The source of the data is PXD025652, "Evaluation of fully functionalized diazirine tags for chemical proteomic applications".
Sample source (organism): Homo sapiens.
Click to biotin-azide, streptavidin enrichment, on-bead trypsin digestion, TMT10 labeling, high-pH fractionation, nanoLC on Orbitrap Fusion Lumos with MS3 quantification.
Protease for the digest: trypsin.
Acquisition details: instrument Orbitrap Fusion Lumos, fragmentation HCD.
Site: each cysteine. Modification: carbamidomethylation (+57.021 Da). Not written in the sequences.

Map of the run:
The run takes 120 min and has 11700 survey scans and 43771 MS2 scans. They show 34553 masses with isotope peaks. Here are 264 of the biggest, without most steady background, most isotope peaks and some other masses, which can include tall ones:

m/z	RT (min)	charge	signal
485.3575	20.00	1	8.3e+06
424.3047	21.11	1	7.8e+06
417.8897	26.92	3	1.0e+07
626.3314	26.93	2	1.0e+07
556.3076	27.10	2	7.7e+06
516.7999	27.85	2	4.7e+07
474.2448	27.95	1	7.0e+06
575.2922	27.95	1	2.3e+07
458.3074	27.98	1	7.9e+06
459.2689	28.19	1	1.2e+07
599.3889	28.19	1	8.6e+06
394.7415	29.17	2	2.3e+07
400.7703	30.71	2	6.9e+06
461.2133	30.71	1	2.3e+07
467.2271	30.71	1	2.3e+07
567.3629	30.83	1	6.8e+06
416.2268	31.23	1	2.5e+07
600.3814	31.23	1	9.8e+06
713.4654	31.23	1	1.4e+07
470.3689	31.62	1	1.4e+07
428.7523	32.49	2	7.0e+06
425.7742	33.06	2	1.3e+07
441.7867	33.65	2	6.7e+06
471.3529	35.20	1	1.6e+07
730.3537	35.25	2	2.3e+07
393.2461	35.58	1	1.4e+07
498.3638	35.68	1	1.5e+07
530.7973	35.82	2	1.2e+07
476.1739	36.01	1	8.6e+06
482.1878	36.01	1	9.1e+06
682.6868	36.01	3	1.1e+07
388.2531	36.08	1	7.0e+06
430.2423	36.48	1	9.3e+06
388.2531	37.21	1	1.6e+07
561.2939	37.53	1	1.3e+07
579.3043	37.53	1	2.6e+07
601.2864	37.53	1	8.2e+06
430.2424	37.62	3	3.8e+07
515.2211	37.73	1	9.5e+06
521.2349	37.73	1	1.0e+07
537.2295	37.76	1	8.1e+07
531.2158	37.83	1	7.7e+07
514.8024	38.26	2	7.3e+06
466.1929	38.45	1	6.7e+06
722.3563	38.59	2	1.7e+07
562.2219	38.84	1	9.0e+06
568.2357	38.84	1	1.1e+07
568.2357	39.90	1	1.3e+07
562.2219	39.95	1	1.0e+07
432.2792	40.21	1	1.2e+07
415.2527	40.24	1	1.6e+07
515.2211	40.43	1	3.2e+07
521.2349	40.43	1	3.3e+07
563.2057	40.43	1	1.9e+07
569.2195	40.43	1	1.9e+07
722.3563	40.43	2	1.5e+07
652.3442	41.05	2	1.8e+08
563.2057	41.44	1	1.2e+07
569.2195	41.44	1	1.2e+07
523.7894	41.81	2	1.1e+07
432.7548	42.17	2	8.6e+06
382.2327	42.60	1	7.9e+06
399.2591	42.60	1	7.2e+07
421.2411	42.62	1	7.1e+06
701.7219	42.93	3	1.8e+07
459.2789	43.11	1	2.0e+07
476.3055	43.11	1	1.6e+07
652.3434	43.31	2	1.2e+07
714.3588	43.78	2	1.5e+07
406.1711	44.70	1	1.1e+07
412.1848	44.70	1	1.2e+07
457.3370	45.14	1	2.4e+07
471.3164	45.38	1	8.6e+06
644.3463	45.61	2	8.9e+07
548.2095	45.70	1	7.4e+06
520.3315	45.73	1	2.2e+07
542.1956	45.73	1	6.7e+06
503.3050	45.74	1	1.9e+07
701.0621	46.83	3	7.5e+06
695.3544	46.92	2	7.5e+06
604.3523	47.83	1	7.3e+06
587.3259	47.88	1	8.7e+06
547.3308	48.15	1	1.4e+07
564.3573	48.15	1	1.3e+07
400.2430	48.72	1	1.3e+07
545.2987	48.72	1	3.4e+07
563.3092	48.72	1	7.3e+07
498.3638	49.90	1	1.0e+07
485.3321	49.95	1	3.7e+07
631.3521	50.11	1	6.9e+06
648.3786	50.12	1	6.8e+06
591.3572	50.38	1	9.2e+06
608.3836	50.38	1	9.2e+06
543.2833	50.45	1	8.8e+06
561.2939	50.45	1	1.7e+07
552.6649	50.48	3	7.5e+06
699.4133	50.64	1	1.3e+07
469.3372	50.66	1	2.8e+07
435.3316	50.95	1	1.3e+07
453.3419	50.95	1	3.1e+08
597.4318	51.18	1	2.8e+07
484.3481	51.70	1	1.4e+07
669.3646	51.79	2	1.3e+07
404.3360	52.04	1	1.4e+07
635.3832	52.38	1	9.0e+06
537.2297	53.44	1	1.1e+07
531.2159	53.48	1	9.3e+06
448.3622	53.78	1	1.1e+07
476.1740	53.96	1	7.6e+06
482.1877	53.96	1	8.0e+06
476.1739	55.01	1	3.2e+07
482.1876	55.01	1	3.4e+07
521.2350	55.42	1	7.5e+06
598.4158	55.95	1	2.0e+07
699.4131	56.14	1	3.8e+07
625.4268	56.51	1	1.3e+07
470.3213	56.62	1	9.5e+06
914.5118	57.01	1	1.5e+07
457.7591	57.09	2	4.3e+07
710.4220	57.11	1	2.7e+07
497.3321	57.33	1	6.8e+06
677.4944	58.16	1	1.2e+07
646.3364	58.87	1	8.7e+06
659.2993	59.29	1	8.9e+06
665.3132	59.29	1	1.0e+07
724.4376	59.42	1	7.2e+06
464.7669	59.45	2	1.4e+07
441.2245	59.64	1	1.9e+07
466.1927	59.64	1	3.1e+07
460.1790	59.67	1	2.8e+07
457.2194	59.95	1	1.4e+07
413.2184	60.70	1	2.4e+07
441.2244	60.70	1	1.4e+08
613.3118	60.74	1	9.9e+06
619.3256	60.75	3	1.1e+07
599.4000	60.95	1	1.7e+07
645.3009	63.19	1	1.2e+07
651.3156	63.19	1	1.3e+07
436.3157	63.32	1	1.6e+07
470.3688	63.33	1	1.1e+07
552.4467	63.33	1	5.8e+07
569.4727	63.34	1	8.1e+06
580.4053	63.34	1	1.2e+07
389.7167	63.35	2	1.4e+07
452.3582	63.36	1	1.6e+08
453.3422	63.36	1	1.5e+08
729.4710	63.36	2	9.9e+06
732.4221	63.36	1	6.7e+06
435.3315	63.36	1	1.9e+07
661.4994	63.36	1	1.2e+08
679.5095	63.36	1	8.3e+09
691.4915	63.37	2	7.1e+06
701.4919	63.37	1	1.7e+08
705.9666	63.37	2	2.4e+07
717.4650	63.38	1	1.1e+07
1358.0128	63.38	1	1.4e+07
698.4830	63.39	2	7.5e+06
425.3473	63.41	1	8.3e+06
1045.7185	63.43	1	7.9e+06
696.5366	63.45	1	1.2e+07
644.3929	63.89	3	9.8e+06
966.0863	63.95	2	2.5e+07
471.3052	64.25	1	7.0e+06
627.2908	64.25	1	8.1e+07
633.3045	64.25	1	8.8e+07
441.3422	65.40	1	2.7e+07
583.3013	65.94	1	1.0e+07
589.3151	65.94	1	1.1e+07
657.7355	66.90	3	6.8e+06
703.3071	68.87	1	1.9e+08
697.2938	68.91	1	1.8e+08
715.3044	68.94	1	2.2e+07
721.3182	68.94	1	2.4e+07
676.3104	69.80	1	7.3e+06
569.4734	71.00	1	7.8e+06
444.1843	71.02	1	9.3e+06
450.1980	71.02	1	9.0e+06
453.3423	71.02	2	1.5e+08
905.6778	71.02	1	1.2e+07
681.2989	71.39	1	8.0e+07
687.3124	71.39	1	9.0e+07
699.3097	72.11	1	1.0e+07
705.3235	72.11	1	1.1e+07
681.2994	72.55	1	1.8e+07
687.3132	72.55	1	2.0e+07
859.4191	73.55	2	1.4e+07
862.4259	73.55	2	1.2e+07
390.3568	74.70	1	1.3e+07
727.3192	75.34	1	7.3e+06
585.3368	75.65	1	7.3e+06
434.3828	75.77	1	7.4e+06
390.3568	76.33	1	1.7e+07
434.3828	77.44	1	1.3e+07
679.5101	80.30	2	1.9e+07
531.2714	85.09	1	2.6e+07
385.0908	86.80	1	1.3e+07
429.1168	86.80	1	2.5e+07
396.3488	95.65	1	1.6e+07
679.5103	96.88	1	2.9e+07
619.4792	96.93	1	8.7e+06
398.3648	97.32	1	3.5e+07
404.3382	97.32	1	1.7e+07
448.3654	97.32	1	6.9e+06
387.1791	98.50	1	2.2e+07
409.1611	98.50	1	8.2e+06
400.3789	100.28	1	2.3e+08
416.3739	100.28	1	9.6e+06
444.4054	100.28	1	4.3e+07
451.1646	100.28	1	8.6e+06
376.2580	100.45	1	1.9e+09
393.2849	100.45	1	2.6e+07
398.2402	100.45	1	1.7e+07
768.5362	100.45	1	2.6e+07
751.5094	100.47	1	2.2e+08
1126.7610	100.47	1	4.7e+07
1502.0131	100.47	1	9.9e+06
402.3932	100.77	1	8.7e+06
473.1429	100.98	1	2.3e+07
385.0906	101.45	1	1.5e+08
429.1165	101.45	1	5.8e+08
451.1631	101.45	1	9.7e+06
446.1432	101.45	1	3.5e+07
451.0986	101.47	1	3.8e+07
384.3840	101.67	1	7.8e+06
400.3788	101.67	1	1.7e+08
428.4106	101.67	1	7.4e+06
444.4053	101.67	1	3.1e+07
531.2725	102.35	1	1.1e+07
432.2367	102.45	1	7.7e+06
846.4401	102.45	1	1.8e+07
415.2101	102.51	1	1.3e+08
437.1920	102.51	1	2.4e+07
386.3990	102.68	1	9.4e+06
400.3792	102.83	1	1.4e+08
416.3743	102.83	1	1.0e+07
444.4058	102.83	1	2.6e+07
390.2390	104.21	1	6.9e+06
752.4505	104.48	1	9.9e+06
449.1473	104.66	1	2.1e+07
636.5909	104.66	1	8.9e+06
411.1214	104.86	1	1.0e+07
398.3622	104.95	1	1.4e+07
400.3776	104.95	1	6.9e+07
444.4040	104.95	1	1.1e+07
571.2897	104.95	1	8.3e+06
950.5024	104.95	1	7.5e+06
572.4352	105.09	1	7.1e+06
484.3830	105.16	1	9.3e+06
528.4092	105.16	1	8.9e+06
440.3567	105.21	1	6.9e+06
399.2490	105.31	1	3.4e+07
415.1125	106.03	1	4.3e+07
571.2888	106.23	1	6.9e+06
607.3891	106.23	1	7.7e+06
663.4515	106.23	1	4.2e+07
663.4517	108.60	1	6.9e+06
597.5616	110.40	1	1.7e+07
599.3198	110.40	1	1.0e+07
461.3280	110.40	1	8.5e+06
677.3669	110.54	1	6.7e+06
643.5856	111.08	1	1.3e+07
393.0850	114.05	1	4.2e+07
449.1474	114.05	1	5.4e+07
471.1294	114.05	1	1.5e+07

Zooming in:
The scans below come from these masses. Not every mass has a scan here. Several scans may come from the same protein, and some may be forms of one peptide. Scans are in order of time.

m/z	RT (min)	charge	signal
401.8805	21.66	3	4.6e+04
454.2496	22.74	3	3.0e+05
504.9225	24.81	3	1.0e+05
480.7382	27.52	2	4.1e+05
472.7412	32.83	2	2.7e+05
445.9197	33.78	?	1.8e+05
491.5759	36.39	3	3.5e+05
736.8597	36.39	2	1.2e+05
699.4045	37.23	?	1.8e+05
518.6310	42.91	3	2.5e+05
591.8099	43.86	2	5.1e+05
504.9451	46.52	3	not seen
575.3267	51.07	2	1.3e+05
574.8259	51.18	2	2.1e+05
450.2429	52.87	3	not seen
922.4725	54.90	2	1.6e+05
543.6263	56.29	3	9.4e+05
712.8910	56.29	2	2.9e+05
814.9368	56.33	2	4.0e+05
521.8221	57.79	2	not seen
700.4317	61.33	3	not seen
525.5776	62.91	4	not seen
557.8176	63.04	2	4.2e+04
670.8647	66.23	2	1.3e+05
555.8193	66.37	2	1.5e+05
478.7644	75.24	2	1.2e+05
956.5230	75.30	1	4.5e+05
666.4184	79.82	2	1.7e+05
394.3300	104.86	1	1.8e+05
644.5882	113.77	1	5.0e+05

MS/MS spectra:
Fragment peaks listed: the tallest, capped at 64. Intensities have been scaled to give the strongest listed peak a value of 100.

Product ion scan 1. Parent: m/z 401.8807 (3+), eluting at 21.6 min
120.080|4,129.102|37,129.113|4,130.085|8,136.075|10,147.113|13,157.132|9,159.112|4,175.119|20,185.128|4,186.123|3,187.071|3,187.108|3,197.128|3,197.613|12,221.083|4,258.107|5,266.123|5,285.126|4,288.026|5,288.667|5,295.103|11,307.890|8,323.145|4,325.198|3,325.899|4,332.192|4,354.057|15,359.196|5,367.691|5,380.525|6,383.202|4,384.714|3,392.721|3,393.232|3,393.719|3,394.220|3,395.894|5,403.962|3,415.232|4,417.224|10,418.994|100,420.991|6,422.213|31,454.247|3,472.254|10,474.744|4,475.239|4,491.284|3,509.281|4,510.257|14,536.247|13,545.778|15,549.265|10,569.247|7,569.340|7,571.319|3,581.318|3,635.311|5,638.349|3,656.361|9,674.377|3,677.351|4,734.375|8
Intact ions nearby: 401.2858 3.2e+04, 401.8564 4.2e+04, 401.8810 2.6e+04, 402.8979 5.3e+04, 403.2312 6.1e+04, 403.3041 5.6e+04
Rank 1: LAADVGKSGTER
How sure: firm
From: ADP/ATP translocase 3 (SLC25A6, P12236)
Peak labels: immonium R at 129.113, a2 at 157.132, y1 at 175.119, b2 at 185.128, int. AAD at 258.107, y7(2+) at 367.691, y8(2+) at 417.224, y9(2+) at 474.744, b6-H2O at 509.281, y10(2+) at 510.257, y11(2+) at 545.778, y5 at 549.265, b7-NH3 at 638.349, y6 at 677.351, y7 at 734.375

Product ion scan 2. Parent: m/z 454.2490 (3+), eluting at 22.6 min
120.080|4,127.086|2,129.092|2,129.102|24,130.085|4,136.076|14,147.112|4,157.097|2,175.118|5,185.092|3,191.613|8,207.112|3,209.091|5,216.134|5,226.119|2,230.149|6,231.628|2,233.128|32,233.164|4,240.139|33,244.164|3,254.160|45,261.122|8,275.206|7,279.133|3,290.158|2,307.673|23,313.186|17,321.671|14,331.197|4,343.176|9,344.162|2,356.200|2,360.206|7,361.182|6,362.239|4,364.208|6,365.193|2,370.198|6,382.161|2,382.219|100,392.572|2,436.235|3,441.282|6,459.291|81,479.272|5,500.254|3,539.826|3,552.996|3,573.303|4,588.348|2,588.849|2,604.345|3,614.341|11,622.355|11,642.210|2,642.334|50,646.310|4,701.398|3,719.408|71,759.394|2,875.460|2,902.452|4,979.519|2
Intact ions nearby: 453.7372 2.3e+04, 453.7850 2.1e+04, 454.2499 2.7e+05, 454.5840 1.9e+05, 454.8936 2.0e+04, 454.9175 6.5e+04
Rank 1: RPQPYPYPSKK
How sure: firm
From: Thioredoxin-related transmembrane protein 1 (TMX1, Q9H3N1)
Peak labels: y1-H2O at 129.102, y1-NH3 at 130.085, immonium Y at 136.076, y1 at 147.112, int. PS-CO at 157.097, int. PS at 185.092, b3(2+) at 191.613, int. SK at 216.134, int. PQ at 226.119, y4(2+) at 230.149, b4-NH3(2+) at 231.628, int. PY-CO at 233.128, b4(2+) at 240.139, b2 at 254.160, int. PY at 261.122, y2 at 275.206, int. PSK at 313.186, b5(2+) at 321.671, y6(2+) at 360.206, y3 at 362.239, b3-H2O at 364.208, b3-NH3 at 365.193, b6(2+) at 370.198, b3 at 382.219, y4-H2O at 441.282, y4 at 459.291, b4 at 479.272, b8(2+) at 500.254, int. PYPSK at 573.303, y5-H2O at 604.345, a5 at 614.341, y5 at 622.355, b5 at 642.334, y6-H2O at 701.398, y6 at 719.408, b7 at 902.452, y8 at 979.519

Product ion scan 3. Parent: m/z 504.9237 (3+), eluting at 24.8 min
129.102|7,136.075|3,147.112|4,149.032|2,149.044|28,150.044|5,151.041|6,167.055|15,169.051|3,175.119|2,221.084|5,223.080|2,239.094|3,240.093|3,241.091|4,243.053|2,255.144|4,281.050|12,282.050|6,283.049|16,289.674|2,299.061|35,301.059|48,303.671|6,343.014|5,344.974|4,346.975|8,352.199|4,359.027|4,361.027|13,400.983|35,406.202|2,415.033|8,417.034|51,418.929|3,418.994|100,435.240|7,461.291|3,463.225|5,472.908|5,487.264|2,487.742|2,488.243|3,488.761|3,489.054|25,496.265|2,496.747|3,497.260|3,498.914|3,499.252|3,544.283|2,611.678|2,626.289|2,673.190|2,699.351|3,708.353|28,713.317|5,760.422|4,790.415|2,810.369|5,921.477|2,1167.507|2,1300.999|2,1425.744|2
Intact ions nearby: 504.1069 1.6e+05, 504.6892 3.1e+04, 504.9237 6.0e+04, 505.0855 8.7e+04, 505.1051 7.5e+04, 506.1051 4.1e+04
Rank 1: PPTRGPPPSYGGSSR
How sure: good
From: RNA-binding motif protein, X chromosome (RBMX, P38159)
Peak labels: immonium Y at 136.075, y1 at 175.119, b5(2+) at 255.144, b6(2+) at 303.671, b7(2+) at 352.199, y4 at 406.202, b4-NH3 at 435.240, y5 at 463.225, precursor-H2O(3+) at 498.914, precursor-NH3(3+) at 499.252, y6 at 626.289, y14-H2O(2+) at 699.351, y14(2+) at 708.353, y7 at 713.317, y8 at 810.369

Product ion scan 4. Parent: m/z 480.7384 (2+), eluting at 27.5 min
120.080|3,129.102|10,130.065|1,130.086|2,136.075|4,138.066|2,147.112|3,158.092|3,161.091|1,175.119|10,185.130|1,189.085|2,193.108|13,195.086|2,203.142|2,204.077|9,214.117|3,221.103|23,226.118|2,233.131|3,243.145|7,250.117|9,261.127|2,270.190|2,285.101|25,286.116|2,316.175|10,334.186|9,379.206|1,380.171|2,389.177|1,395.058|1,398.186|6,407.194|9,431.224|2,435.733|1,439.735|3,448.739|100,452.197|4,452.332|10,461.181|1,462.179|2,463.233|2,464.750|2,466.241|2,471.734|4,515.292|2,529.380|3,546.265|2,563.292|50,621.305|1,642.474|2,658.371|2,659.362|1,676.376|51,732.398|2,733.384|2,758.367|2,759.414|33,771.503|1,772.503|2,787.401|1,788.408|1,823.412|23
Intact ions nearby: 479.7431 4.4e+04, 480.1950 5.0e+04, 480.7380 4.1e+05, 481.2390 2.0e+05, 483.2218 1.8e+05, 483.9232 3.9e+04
Rank 1: HM[+15.9949]LPSGFR
How sure: firm
From: Large ribosomal subunit protein eL32 (RPL32, P62910)
Peak labels: immonium F at 120.080, y1-NH3 at 158.092, y1 at 175.119, b2-CH4SO at 221.103, b2 at 285.101, b3-CH4SO at 334.186, y3 at 379.206, b3-H2O at 380.171, b3 at 398.186, precursor-CH4SO(2+) at 448.739, y4 at 466.241, precursor-H2O(2+) at 471.734, y5-NH3 at 546.265, y5 at 563.292, y6-H2O at 658.371, y6 at 676.376, y7-CH4SO at 759.414, y7 at 823.412

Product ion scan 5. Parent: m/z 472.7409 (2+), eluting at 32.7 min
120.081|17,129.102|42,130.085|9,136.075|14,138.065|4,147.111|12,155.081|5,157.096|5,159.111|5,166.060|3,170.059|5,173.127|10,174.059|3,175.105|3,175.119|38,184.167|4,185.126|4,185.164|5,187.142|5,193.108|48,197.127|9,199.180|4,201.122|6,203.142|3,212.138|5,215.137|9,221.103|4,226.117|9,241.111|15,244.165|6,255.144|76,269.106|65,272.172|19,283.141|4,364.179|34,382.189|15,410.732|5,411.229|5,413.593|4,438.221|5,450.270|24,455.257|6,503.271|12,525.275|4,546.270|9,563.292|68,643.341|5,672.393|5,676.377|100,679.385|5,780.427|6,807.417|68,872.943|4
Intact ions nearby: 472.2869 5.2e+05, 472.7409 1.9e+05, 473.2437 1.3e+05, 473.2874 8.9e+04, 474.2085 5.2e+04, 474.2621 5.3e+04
Compared with scan 4, the neutral mass is about 16.00 Da lighter. Shared peaks include scan 4's y1, y5 and y6. Shifted by that mass: scan 4's b2 to 269.106, b3 to 382.189, y7 to 807.417.
Rank 1: HMLPSGFR
How sure: good
From: Large ribosomal subunit protein eL32 (RPL32, P62910)
Peak labels: immonium F at 120.081, y1 at 175.119, a2 at 241.111, b2 at 269.106, b3-H2O at 364.179, b3 at 382.189, y5-NH3 at 546.270, y5 at 563.292, y6 at 676.377, y7 at 807.417

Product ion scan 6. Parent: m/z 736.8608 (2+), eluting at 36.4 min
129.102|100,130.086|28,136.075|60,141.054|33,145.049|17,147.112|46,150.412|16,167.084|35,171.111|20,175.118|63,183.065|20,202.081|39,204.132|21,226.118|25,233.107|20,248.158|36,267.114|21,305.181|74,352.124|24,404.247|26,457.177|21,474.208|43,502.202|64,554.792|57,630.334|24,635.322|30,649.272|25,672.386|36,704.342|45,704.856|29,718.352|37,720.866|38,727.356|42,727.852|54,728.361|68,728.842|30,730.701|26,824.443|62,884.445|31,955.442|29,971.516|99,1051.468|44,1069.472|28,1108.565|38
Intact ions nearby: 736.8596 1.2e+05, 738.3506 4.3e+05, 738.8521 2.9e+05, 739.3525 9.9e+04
Rank 1: SNYHFGVTYVGTK
How sure: firm
From: Mitochondrial import receptor subunit TOM40 homolog (TOMM40, O96008)
Peak labels: y1-H2O at 129.102, y1-NH3 at 130.086, immonium Y at 136.075, y1 at 147.112, b2 at 202.081, y2 at 248.158, y3 at 305.181, y4 at 404.247, a4 at 474.208, b4 at 502.202, y10(2+) at 554.792, b5 at 649.272, precursor-H2O(2+) at 727.852, precursor-NH3(2+) at 728.361, y8 at 824.443, y9 at 971.516, b9-H2O at 1051.468, b9 at 1069.472, y10 at 1108.565

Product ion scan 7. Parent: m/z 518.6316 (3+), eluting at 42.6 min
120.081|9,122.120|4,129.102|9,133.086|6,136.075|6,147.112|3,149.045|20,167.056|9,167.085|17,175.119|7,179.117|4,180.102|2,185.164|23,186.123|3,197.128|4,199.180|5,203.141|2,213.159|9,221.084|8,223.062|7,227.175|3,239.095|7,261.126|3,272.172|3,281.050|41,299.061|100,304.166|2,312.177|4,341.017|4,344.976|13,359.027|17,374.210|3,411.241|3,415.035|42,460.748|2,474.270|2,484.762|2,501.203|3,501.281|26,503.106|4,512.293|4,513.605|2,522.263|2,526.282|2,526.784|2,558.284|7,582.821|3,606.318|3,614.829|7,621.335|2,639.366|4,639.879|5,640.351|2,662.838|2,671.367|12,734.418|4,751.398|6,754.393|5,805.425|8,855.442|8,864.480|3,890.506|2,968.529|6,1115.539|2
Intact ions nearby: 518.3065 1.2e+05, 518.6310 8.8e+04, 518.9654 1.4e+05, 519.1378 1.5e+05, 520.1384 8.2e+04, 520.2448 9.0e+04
Rank 1: VIILM[+15.9949]LTNQTVHR
How sure: firm
From: Nuclear pore complex protein Nup160 (NUP160, Q12769)
Peak labels: y1 at 175.119, a2 at 185.164, b2 at 213.159, y2 at 312.177, y3 at 411.241, y8(2+) at 484.762, y4 at 512.293, y9-CH4SO(2+) at 526.282, y9-CH4SO(2+) iso1 at 526.784, y9(2+) at 558.284, y10-NH3(2+) at 606.318, y10(2+) at 614.829, y11-CH4SO(2+) at 639.366, y5 at 640.351, y11(2+) at 671.367, y6 at 754.393, y7 at 855.442, y8 at 968.529
Another precursor seems to contribute: FGVIFAGAQK (2+), giving y1 at 147.112, b3 at 304.166, y5 at 474.270, y6 at 621.335, y7 at 734.418, y9 at 890.506

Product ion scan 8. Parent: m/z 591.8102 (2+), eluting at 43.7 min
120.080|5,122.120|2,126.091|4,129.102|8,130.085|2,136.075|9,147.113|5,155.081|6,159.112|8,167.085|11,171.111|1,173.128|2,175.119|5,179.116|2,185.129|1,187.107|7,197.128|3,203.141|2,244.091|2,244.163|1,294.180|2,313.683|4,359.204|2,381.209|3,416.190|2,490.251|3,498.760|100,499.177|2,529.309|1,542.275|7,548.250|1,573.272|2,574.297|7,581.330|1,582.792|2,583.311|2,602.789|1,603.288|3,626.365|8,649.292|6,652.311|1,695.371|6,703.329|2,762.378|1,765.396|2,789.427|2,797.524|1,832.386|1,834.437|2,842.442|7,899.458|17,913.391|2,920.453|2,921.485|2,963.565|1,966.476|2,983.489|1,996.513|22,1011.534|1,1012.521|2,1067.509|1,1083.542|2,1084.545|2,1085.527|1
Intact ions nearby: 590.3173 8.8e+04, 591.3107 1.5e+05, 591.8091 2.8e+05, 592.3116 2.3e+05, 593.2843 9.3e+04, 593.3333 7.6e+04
Rank 1: VSPGFNSLSFK
How sure: firm
From: TLC domain-containing protein 4 (TLCD4, Q96MV1)
Peak labels: immonium F at 120.080, y1-H2O at 129.102, y1-NH3 at 130.085, y1 at 147.113, int. PG at 155.081, a2 at 159.112, b2 at 187.107, y2 at 294.180, y3 at 381.209, int. PGFN at 416.190, y9-NH3(2+) at 490.251, y9(2+) at 498.760, y10(2+) at 542.275, y5 at 581.330, y6 at 695.371, y7 at 842.442, y8 at 899.458, y9 at 996.513, y10 at 1083.542, y10 iso1 at 1084.545

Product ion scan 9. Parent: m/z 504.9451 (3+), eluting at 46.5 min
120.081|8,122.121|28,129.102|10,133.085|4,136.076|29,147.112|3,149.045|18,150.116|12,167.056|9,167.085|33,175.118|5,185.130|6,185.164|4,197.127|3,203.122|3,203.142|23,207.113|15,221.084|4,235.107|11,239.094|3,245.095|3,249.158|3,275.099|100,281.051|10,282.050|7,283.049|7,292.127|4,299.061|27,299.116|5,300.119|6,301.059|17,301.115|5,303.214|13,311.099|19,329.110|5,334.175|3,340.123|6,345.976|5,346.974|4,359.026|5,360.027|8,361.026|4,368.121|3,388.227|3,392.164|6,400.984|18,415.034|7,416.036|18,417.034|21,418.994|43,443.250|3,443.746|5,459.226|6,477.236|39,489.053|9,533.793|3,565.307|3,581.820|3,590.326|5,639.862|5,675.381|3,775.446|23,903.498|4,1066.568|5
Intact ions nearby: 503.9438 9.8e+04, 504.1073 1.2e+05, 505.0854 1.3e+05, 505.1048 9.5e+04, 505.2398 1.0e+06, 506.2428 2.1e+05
Rank 1: YAVLYQPLFDKR
How sure: firm
From: Nucleosome assembly protein 1-like 1 (NAP1L1, P55209)
Peak labels: immonium F at 120.081, immonium Y at 136.076, y1 at 175.118, a2 at 207.113, b2 at 235.107, y2 at 303.214, b3 at 334.175, y6(2+) at 388.227, y7-H2O(2+) at 443.250, y7-NH3(2+) at 443.746, y8(2+) at 533.793, y4 at 565.307, y9-NH3(2+) at 581.820, y9(2+) at 590.326, y10(2+) at 639.862, y11(2+) at 675.381, y6 at 775.446, y7 at 903.498, y8 at 1066.568

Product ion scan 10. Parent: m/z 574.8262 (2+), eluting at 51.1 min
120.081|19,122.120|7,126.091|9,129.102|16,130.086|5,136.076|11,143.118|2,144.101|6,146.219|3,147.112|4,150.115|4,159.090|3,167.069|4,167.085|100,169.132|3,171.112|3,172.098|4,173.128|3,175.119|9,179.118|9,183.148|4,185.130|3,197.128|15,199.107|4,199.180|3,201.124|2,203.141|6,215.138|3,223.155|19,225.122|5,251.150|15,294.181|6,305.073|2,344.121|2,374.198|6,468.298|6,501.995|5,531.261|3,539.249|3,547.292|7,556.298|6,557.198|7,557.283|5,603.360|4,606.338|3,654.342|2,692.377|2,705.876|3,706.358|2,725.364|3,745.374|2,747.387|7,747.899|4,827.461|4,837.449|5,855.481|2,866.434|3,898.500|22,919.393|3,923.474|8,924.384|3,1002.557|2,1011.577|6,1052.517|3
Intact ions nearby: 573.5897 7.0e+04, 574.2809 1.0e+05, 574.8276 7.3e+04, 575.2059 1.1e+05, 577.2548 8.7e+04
Rank 1: HIASFLSVFK
How sure: firm
From: Thioredoxin reductase-like selenoprotein T (SELENOT, P62341)
Peak labels: immonium F at 120.081, y1-H2O at 129.102, y1-NH3 at 130.086, y1 at 147.112, a2 at 223.155, b2 at 251.150, y2 at 294.181, b5 at 556.298, y7 at 827.461, b8-H2O at 837.449, b8 at 855.481, y8 at 898.500, b9 at 1002.557, y9 at 1011.577

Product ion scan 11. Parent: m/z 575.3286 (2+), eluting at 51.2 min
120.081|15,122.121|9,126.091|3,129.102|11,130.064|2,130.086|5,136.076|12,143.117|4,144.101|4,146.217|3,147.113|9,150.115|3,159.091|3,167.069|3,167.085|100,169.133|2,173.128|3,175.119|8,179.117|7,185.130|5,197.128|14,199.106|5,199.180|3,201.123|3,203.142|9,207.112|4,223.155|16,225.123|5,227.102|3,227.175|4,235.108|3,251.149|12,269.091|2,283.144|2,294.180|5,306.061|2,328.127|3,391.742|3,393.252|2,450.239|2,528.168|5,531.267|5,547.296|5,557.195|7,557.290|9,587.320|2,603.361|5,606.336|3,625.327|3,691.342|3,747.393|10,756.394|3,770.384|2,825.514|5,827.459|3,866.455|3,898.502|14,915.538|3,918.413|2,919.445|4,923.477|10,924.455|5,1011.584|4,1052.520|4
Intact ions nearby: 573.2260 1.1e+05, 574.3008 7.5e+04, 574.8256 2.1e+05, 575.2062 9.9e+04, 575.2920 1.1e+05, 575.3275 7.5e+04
Rank 1: HIASFLSVFK via the M+1 peak
How sure: firm
From: Thioredoxin reductase-like selenoprotein T (SELENOT, P62341)
Peak labels: immonium F at 120.081, y1-H2O at 129.102, y1-NH3 at 130.086, y1 at 147.113, a2 at 223.155, b2 at 251.149, y2 at 294.180, y3 at 393.252, b7 at 756.394, y7 at 827.459, y8 at 898.502, y9 at 1011.584

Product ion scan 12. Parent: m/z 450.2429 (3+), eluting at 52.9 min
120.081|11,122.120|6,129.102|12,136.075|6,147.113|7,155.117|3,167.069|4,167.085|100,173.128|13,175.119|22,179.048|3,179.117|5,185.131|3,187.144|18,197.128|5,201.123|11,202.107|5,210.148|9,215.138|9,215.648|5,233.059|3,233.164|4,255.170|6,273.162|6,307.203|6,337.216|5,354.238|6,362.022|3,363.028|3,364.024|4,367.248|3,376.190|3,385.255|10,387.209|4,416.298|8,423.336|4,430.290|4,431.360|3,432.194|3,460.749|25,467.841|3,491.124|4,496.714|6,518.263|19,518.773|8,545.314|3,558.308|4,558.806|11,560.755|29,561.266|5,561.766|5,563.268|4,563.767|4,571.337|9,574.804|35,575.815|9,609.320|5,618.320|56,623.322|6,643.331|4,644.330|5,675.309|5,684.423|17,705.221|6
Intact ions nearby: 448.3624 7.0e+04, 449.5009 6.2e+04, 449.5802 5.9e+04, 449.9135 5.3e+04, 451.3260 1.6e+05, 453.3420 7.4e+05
Rank 1: LSLDFLDDVRR
How sure: firm
From: Signal peptidase complex catalytic subunit SEC11A (SEC11A, P67812)
Peak labels: immonium F at 120.081, a2 at 173.128, y1 at 175.119, b2 at 201.123, y3(2+) at 215.648, y4(2+) at 273.162, y3 at 430.290, y7(2+) at 460.749, y8(2+) at 518.263, y4 at 545.314, y9(2+) at 574.804, y10-H2O(2+) at 609.320, y10(2+) at 618.320

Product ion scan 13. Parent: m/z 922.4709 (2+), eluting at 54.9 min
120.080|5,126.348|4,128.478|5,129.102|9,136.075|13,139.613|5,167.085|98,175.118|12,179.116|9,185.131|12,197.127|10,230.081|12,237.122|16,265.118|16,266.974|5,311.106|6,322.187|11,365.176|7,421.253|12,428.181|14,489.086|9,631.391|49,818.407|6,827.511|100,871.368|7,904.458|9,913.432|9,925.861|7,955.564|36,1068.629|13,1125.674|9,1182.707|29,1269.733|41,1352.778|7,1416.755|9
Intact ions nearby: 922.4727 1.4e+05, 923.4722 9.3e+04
Rank 1: TYYM[+15.9949]SGGLQPVPIVFR
How sure: firm
From: Pyruvate dehydrogenase E1 component subunit beta, mitochondrial (PDHB, P11177)
Peak labels: immonium F at 120.080, immonium Y at 136.075, y1 at 175.118, int. PV at 197.127, a2 at 237.122, b2 at 265.118, int. YM[+15.9949] at 311.106, y2 at 322.187, y3 at 421.253, b3 at 428.181, y5 at 631.391, y7 at 827.511, b8-H2O at 871.368, y8 at 955.564, y10 at 1125.674, y11 at 1182.707, y12 at 1269.733, y13 at 1416.755

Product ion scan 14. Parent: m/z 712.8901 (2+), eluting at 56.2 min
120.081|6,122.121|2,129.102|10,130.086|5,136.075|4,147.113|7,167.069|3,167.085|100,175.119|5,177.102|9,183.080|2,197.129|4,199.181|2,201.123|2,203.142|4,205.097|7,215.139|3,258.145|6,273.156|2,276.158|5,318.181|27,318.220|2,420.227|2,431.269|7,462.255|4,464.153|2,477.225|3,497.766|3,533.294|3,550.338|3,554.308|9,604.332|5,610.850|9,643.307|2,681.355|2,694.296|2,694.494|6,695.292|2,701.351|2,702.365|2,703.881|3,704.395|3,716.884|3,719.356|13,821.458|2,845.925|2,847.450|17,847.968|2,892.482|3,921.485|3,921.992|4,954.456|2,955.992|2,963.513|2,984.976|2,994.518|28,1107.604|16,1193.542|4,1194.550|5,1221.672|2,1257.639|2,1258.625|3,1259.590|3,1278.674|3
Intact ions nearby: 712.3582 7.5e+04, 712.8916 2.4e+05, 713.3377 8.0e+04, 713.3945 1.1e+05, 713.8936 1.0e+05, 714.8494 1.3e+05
Rank 1: GFILFKDAASVEK
How sure: firm
From: Heterogeneous nuclear ribonucleoprotein A/B (HNRNPAB, Q99729)
Peak labels: immonium F at 120.081, y1-H2O at 129.102, y1-NH3 at 130.086, y1 at 147.113, a2 at 177.102, b2 at 205.097, y2-H2O at 258.145, y2 at 276.158, b3 at 318.181, b4 at 431.269, y4 at 462.255, y9(2+) at 497.766, y5 at 533.294, y10(2+) at 554.308, y6 at 604.332, y11(2+) at 610.850, y7-H2O at 701.351, precursor-H2O(2+) at 703.881, y7 at 719.356, b7 at 821.458, y8 at 847.450, b8 at 892.482, y9 at 994.518, y10 at 1107.604, b12 at 1278.674

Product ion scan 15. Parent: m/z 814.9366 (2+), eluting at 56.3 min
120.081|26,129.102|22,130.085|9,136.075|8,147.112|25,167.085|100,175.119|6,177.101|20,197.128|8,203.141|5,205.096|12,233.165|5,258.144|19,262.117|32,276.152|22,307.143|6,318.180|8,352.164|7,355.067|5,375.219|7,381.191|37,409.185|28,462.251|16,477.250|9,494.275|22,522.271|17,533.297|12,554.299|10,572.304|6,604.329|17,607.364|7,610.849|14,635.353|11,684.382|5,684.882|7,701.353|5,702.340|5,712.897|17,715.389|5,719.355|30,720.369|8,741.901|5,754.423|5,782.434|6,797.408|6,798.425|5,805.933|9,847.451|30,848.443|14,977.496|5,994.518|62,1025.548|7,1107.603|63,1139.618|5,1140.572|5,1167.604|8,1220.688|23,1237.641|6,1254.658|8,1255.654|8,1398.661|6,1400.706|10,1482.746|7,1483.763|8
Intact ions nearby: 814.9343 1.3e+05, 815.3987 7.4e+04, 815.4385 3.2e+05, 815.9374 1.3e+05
Relative to scan 14, the neutral mass is about 204.09 Da heavier. The peaks in common include that scan's y5, y6, y7, y8, y9, y10, y10(2+) and y11(2+). Moved by the same mass: scan 14's b3 to 522.271 (b5 here), b4 to 635.353 (b6 here), b7 to 1025.548 (b9 here), b12 to 1482.746 (b14 here).
Rank 1: GFGFILFKDAASVEK
How sure: firm
From: Heterogeneous nuclear ribonucleoprotein A/B (HNRNPAB, Q99729)
Peak labels: immonium F at 120.081, y1-H2O at 129.102, y1-NH3 at 130.085, y1 at 147.112, a2 at 177.101, b2 at 205.096, y2-H2O at 258.144, b3 at 262.117, y2 at 276.152, int. GFI at 318.180, int. FGF at 352.164, y3 at 375.219, a4 at 381.191, b4 at 409.185, y4 at 462.251, a5 at 494.275, b5 at 522.271, y5 at 533.297, y10(2+) at 554.299, y6 at 604.329, y11(2+) at 610.849, b6 at 635.353, y12(2+) at 684.382, y12(2+) iso1 at 684.882, y7-H2O at 701.353, y7-NH3 at 702.340, y13(2+) at 712.897, y7 at 719.355, a7 at 754.423, b7 at 782.434, precursor-H2O(2+) at 805.933, y8 at 847.451, y9-NH3 at 977.496, y9 at 994.518, b9 at 1025.548, y10 at 1107.603, a11 at 1139.618, b11 at 1167.604, y11 at 1220.688, b12-NH3 at 1237.641, b12 at 1254.658, b12 iso1 at 1255.654, b14 at 1482.746

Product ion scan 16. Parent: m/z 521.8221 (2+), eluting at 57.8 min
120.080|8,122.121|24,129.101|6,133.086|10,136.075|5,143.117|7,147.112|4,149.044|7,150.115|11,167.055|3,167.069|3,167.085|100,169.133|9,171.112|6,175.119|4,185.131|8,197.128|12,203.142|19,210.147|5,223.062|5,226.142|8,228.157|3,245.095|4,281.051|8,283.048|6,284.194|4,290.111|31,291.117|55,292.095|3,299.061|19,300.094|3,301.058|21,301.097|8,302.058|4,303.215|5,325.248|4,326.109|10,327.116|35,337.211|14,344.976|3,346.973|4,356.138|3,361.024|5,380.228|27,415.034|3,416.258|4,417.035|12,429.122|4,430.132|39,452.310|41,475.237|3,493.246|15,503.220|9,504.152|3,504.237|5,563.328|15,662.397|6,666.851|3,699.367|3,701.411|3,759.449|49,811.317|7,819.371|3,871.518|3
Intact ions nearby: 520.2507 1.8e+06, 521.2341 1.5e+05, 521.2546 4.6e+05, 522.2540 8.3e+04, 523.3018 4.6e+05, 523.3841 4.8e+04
Rank 1: GLIPVFALGR
How sure: good
From: Cleavage and polyadenylation specificity factor subunit 3 (CPSF3, Q9UKF6)
Peak labels: immonium F at 120.080, a2 at 143.117, b2 at 171.112, y1 at 175.119, b3 at 284.194, y7(2+) at 380.228, y4 at 416.258, y5 at 563.328, y6 at 662.397, y7 at 759.449

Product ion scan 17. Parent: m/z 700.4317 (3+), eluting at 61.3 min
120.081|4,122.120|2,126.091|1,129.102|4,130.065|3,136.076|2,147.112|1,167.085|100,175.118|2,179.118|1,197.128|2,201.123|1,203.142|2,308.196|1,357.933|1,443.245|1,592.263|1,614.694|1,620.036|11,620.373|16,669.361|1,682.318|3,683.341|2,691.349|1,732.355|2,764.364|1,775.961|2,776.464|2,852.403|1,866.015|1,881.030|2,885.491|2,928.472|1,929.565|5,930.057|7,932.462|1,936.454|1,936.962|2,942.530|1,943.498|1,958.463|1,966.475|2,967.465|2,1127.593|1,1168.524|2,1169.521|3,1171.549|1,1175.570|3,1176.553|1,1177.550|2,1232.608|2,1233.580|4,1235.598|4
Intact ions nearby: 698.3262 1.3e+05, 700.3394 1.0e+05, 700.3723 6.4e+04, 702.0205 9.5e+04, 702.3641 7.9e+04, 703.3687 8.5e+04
Rank 1: KLPPLPLTLALGAFLNHRK
How sure: good
From: Mitochondrial import receptor subunit TOM40 homolog (TOMM40, O96008)
Peak labels: immonium F at 120.081, y1-H2O at 129.102, y1 at 147.112, y17(3+) at 620.036, y11(2+) at 620.373, y14(2+) at 775.961, y14(2+) iso1 at 776.464, y16(2+) at 881.030, y7 at 885.491, y17(2+) at 929.565, y8 at 942.530

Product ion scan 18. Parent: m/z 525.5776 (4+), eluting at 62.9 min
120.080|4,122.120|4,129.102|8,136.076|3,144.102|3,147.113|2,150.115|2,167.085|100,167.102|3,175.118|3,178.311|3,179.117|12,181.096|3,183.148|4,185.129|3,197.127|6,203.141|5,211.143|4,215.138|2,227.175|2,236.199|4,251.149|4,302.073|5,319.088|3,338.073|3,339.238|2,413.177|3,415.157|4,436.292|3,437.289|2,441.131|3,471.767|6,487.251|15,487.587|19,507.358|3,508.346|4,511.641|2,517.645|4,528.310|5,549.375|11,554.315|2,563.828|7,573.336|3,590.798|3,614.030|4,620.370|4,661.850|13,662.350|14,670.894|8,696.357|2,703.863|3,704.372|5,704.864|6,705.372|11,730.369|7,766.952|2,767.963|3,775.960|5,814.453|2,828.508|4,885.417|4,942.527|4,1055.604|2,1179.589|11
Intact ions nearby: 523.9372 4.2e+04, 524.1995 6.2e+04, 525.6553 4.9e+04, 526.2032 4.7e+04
The same neutral mass as scan 17, in a different charge state, but 2 min later. Recurring here: scan 17's y1, y8, y11(2+) and y14(2+).
Rank 1: KLPPLPLTLALGAFLNHRK
How sure: firm
From: Mitochondrial import receptor subunit TOM40 homolog (TOMM40, O96008)
Peak labels: immonium F at 120.080, y1-H2O at 129.102, y1 at 147.113, b3 at 339.238, b4 at 436.292, y8(2+) at 471.767, y14(3+) at 517.645, y9(2+) at 528.310, b5 at 549.375, y4 at 554.315, y10(2+) at 563.828, y11(2+) at 620.370, y12(2+) at 670.894, y14-H2O(2+) at 766.952, y14(2+) at 775.960, y8 at 942.527, y9 at 1055.604

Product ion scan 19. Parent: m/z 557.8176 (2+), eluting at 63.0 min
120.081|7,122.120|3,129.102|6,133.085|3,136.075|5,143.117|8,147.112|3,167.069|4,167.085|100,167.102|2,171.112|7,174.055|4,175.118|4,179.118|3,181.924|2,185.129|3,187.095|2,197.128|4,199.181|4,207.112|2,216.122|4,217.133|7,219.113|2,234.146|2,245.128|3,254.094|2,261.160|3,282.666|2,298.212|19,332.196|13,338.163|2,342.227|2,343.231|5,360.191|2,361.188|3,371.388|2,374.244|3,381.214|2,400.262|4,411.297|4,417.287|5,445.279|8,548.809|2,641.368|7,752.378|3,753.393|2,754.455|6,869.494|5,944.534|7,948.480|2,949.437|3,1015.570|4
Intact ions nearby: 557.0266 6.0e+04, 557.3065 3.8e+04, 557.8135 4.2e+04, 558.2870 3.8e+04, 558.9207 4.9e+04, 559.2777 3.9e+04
Rank 1: VAW[+3.9949]LFLFSK
How sure: good
From: Very long chain fatty acid elongase 1 (ELOVL1, Q9BW60)
Peak labels: immonium F at 120.081, y1-H2O at 129.102, a2 at 143.117, y1 at 147.112, b2 at 171.112, y2 at 234.146, b3 at 361.188, y3 at 381.214, precursor-H2O(2+) at 548.809, y5 at 641.368, y6 at 754.455, y7 at 944.534, y8 at 1015.570

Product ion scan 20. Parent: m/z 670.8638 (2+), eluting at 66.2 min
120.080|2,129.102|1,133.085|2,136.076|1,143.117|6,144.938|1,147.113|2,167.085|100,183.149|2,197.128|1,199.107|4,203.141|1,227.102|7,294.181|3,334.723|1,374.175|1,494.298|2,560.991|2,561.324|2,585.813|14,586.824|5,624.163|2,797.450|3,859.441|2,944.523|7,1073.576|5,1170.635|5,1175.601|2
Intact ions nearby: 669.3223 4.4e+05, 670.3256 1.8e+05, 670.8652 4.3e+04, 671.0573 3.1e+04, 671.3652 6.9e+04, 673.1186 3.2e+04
Rank 1: GIPEFW[+3.9949]LTVFK
How sure: good
From: Nucleosome assembly protein 1-like 1 (NAP1L1, P55209)
Peak labels: immonium F at 120.080, y1-H2O at 129.102, a2 at 143.117, y1 at 147.113, y2 at 294.181, y4 at 494.298, y9(2+) at 585.813, y6 at 797.450, y7 at 944.523, y8 at 1073.576

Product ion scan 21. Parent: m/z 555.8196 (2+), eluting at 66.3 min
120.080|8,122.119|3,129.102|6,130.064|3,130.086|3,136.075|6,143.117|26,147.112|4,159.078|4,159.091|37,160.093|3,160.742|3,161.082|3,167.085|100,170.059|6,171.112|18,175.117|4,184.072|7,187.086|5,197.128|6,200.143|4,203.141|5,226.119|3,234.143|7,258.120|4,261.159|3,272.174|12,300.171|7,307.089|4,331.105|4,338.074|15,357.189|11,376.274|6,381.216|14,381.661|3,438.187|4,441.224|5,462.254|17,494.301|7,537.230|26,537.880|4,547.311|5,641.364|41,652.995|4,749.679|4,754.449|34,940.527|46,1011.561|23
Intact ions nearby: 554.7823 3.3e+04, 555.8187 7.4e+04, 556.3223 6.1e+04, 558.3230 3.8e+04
Compared with scan 19, this peptide measures about 4.00 Da lighter. The peaks in common include that scan's b2, y1, y2, y3, y5 and y6. Shifted by that mass: scan 19's b3 to 357.189, y7 to 940.527, y8 to 1011.561.
Rank 1: VAWLFLFSK
How sure: firm
From: Very long chain fatty acid elongase 1 (ELOVL1, Q9BW60)
Peak labels: immonium F at 120.080, y1-H2O at 129.102, y1-NH3 at 130.086, a2 at 143.117, y1 at 147.112, immonium W at 159.091, immonium W iso1 at 160.093, b2 at 171.112, y2 at 234.143, int. LF at 261.159, int. WL-CO at 272.174, int. WL at 300.171, b3 at 357.189, y3 at 381.216, y7-NH3(2+) at 462.254, y4 at 494.301, precursor-NH3(2+) at 547.311, y5 at 641.364, y6 at 754.449, y7 at 940.527, y8 at 1011.561

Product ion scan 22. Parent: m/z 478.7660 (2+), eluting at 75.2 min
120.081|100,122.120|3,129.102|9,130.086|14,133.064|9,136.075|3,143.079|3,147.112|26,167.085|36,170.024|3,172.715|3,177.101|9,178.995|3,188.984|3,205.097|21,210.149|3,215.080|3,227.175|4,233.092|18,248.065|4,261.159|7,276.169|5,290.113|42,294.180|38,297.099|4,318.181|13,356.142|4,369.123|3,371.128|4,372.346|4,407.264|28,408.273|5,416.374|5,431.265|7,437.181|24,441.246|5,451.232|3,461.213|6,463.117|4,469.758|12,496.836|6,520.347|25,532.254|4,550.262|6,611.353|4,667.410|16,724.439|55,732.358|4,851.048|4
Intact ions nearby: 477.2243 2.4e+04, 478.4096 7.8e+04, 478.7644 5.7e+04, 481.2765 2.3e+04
Rank 1: [+27.9949]-GFGFILFK
How sure: good
From: Heterogeneous nuclear ribonucleoprotein A/B (HNRNPAB, Q99729)
Peak labels: immonium F at 120.081, y1-H2O at 129.102, y1-NH3 at 130.086, y1 at 147.112, a2 at 205.097, b2-H2O at 215.080, int. IL at 227.175, b2 at 233.092, int. FI at 261.159, y2-H2O at 276.169, b3 at 290.113, y2 at 294.180, int. GFI at 318.181, y3 at 407.264, int. GFIL at 431.265, b4 at 437.181, precursor-H2O(2+) at 469.758, y4 at 520.347, b5-H2O at 532.254, b5 at 550.262, y5 at 667.410, y6 at 724.439

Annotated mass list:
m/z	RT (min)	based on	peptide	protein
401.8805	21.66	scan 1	LAADVGKSGTER	SLC25A6
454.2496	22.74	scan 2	RPQPYPYPSKK	TMX1
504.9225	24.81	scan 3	PPTRGPPPSYGGSSR	RBMX
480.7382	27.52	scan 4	HM[+15.9949]LPSGFR	RPL32
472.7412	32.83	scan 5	HMLPSGFR	RPL32
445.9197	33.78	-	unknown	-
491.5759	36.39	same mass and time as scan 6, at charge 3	SNYHFGVTYVGTK	TOMM40
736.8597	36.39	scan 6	SNYHFGVTYVGTK	TOMM40
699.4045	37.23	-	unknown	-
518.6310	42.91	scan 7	VIILM[+15.9949]LTNQTVHR	NUP160
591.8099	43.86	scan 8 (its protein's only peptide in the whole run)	VSPGFNSLSFK	TLCD4 (rests on one peptide)
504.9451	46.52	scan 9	YAVLYQPLFDKR	NAP1L1
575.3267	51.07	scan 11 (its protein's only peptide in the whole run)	HIASFLSVFK via the M+1 peak	SELENOT (rests on one peptide)
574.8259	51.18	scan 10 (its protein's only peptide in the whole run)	HIASFLSVFK	SELENOT (rests on one peptide)
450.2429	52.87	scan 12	LSLDFLDDVRR	SEC11A
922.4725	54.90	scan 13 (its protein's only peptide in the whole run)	TYYM[+15.9949]SGGLQPVPIVFR	PDHB (rests on one peptide)
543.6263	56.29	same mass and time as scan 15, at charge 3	GFGFILFKDAASVEK	HNRNPAB
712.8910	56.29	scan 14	GFILFKDAASVEK	HNRNPAB
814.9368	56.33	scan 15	GFGFILFKDAASVEK	HNRNPAB
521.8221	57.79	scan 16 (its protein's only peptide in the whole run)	GLIPVFALGR	CPSF3 (rests on one peptide)
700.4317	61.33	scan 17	KLPPLPLTLALGAFLNHRK	TOMM40
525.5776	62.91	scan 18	KLPPLPLTLALGAFLNHRK	TOMM40
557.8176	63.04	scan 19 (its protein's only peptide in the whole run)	VAW[+3.9949]LFLFSK	ELOVL1 (rests on one peptide)
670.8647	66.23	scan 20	GIPEFW[+3.9949]LTVFK	NAP1L1
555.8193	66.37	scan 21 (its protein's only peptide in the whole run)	VAWLFLFSK	ELOVL1 (rests on one peptide)
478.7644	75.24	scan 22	[+27.9949]-GFGFILFK	HNRNPAB
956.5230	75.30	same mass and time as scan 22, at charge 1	[+27.9949]-GFGFILFK	HNRNPAB
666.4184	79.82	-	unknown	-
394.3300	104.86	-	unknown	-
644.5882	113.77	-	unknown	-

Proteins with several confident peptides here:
- Scans 6, 17 and 18: 2 peptides of Mitochondrial import receptor subunit TOM40 homolog (TOMM40, O96008). These scans cover residues 127-139 and 331-349 of its 361 residues.
- Scans 9 and 20: 2 peptides of Nucleosome assembly protein 1-like 1 (NAP1L1, P55209). These scans cover residues 106-117 and 166-176 of its 391 residues.
- Scans 14, 15 and 22: 3 peptides of Heterogeneous nuclear ribonucleoprotein A/B (HNRNPAB, Q99729). These scans cover residues 111-125 of its 332 residues.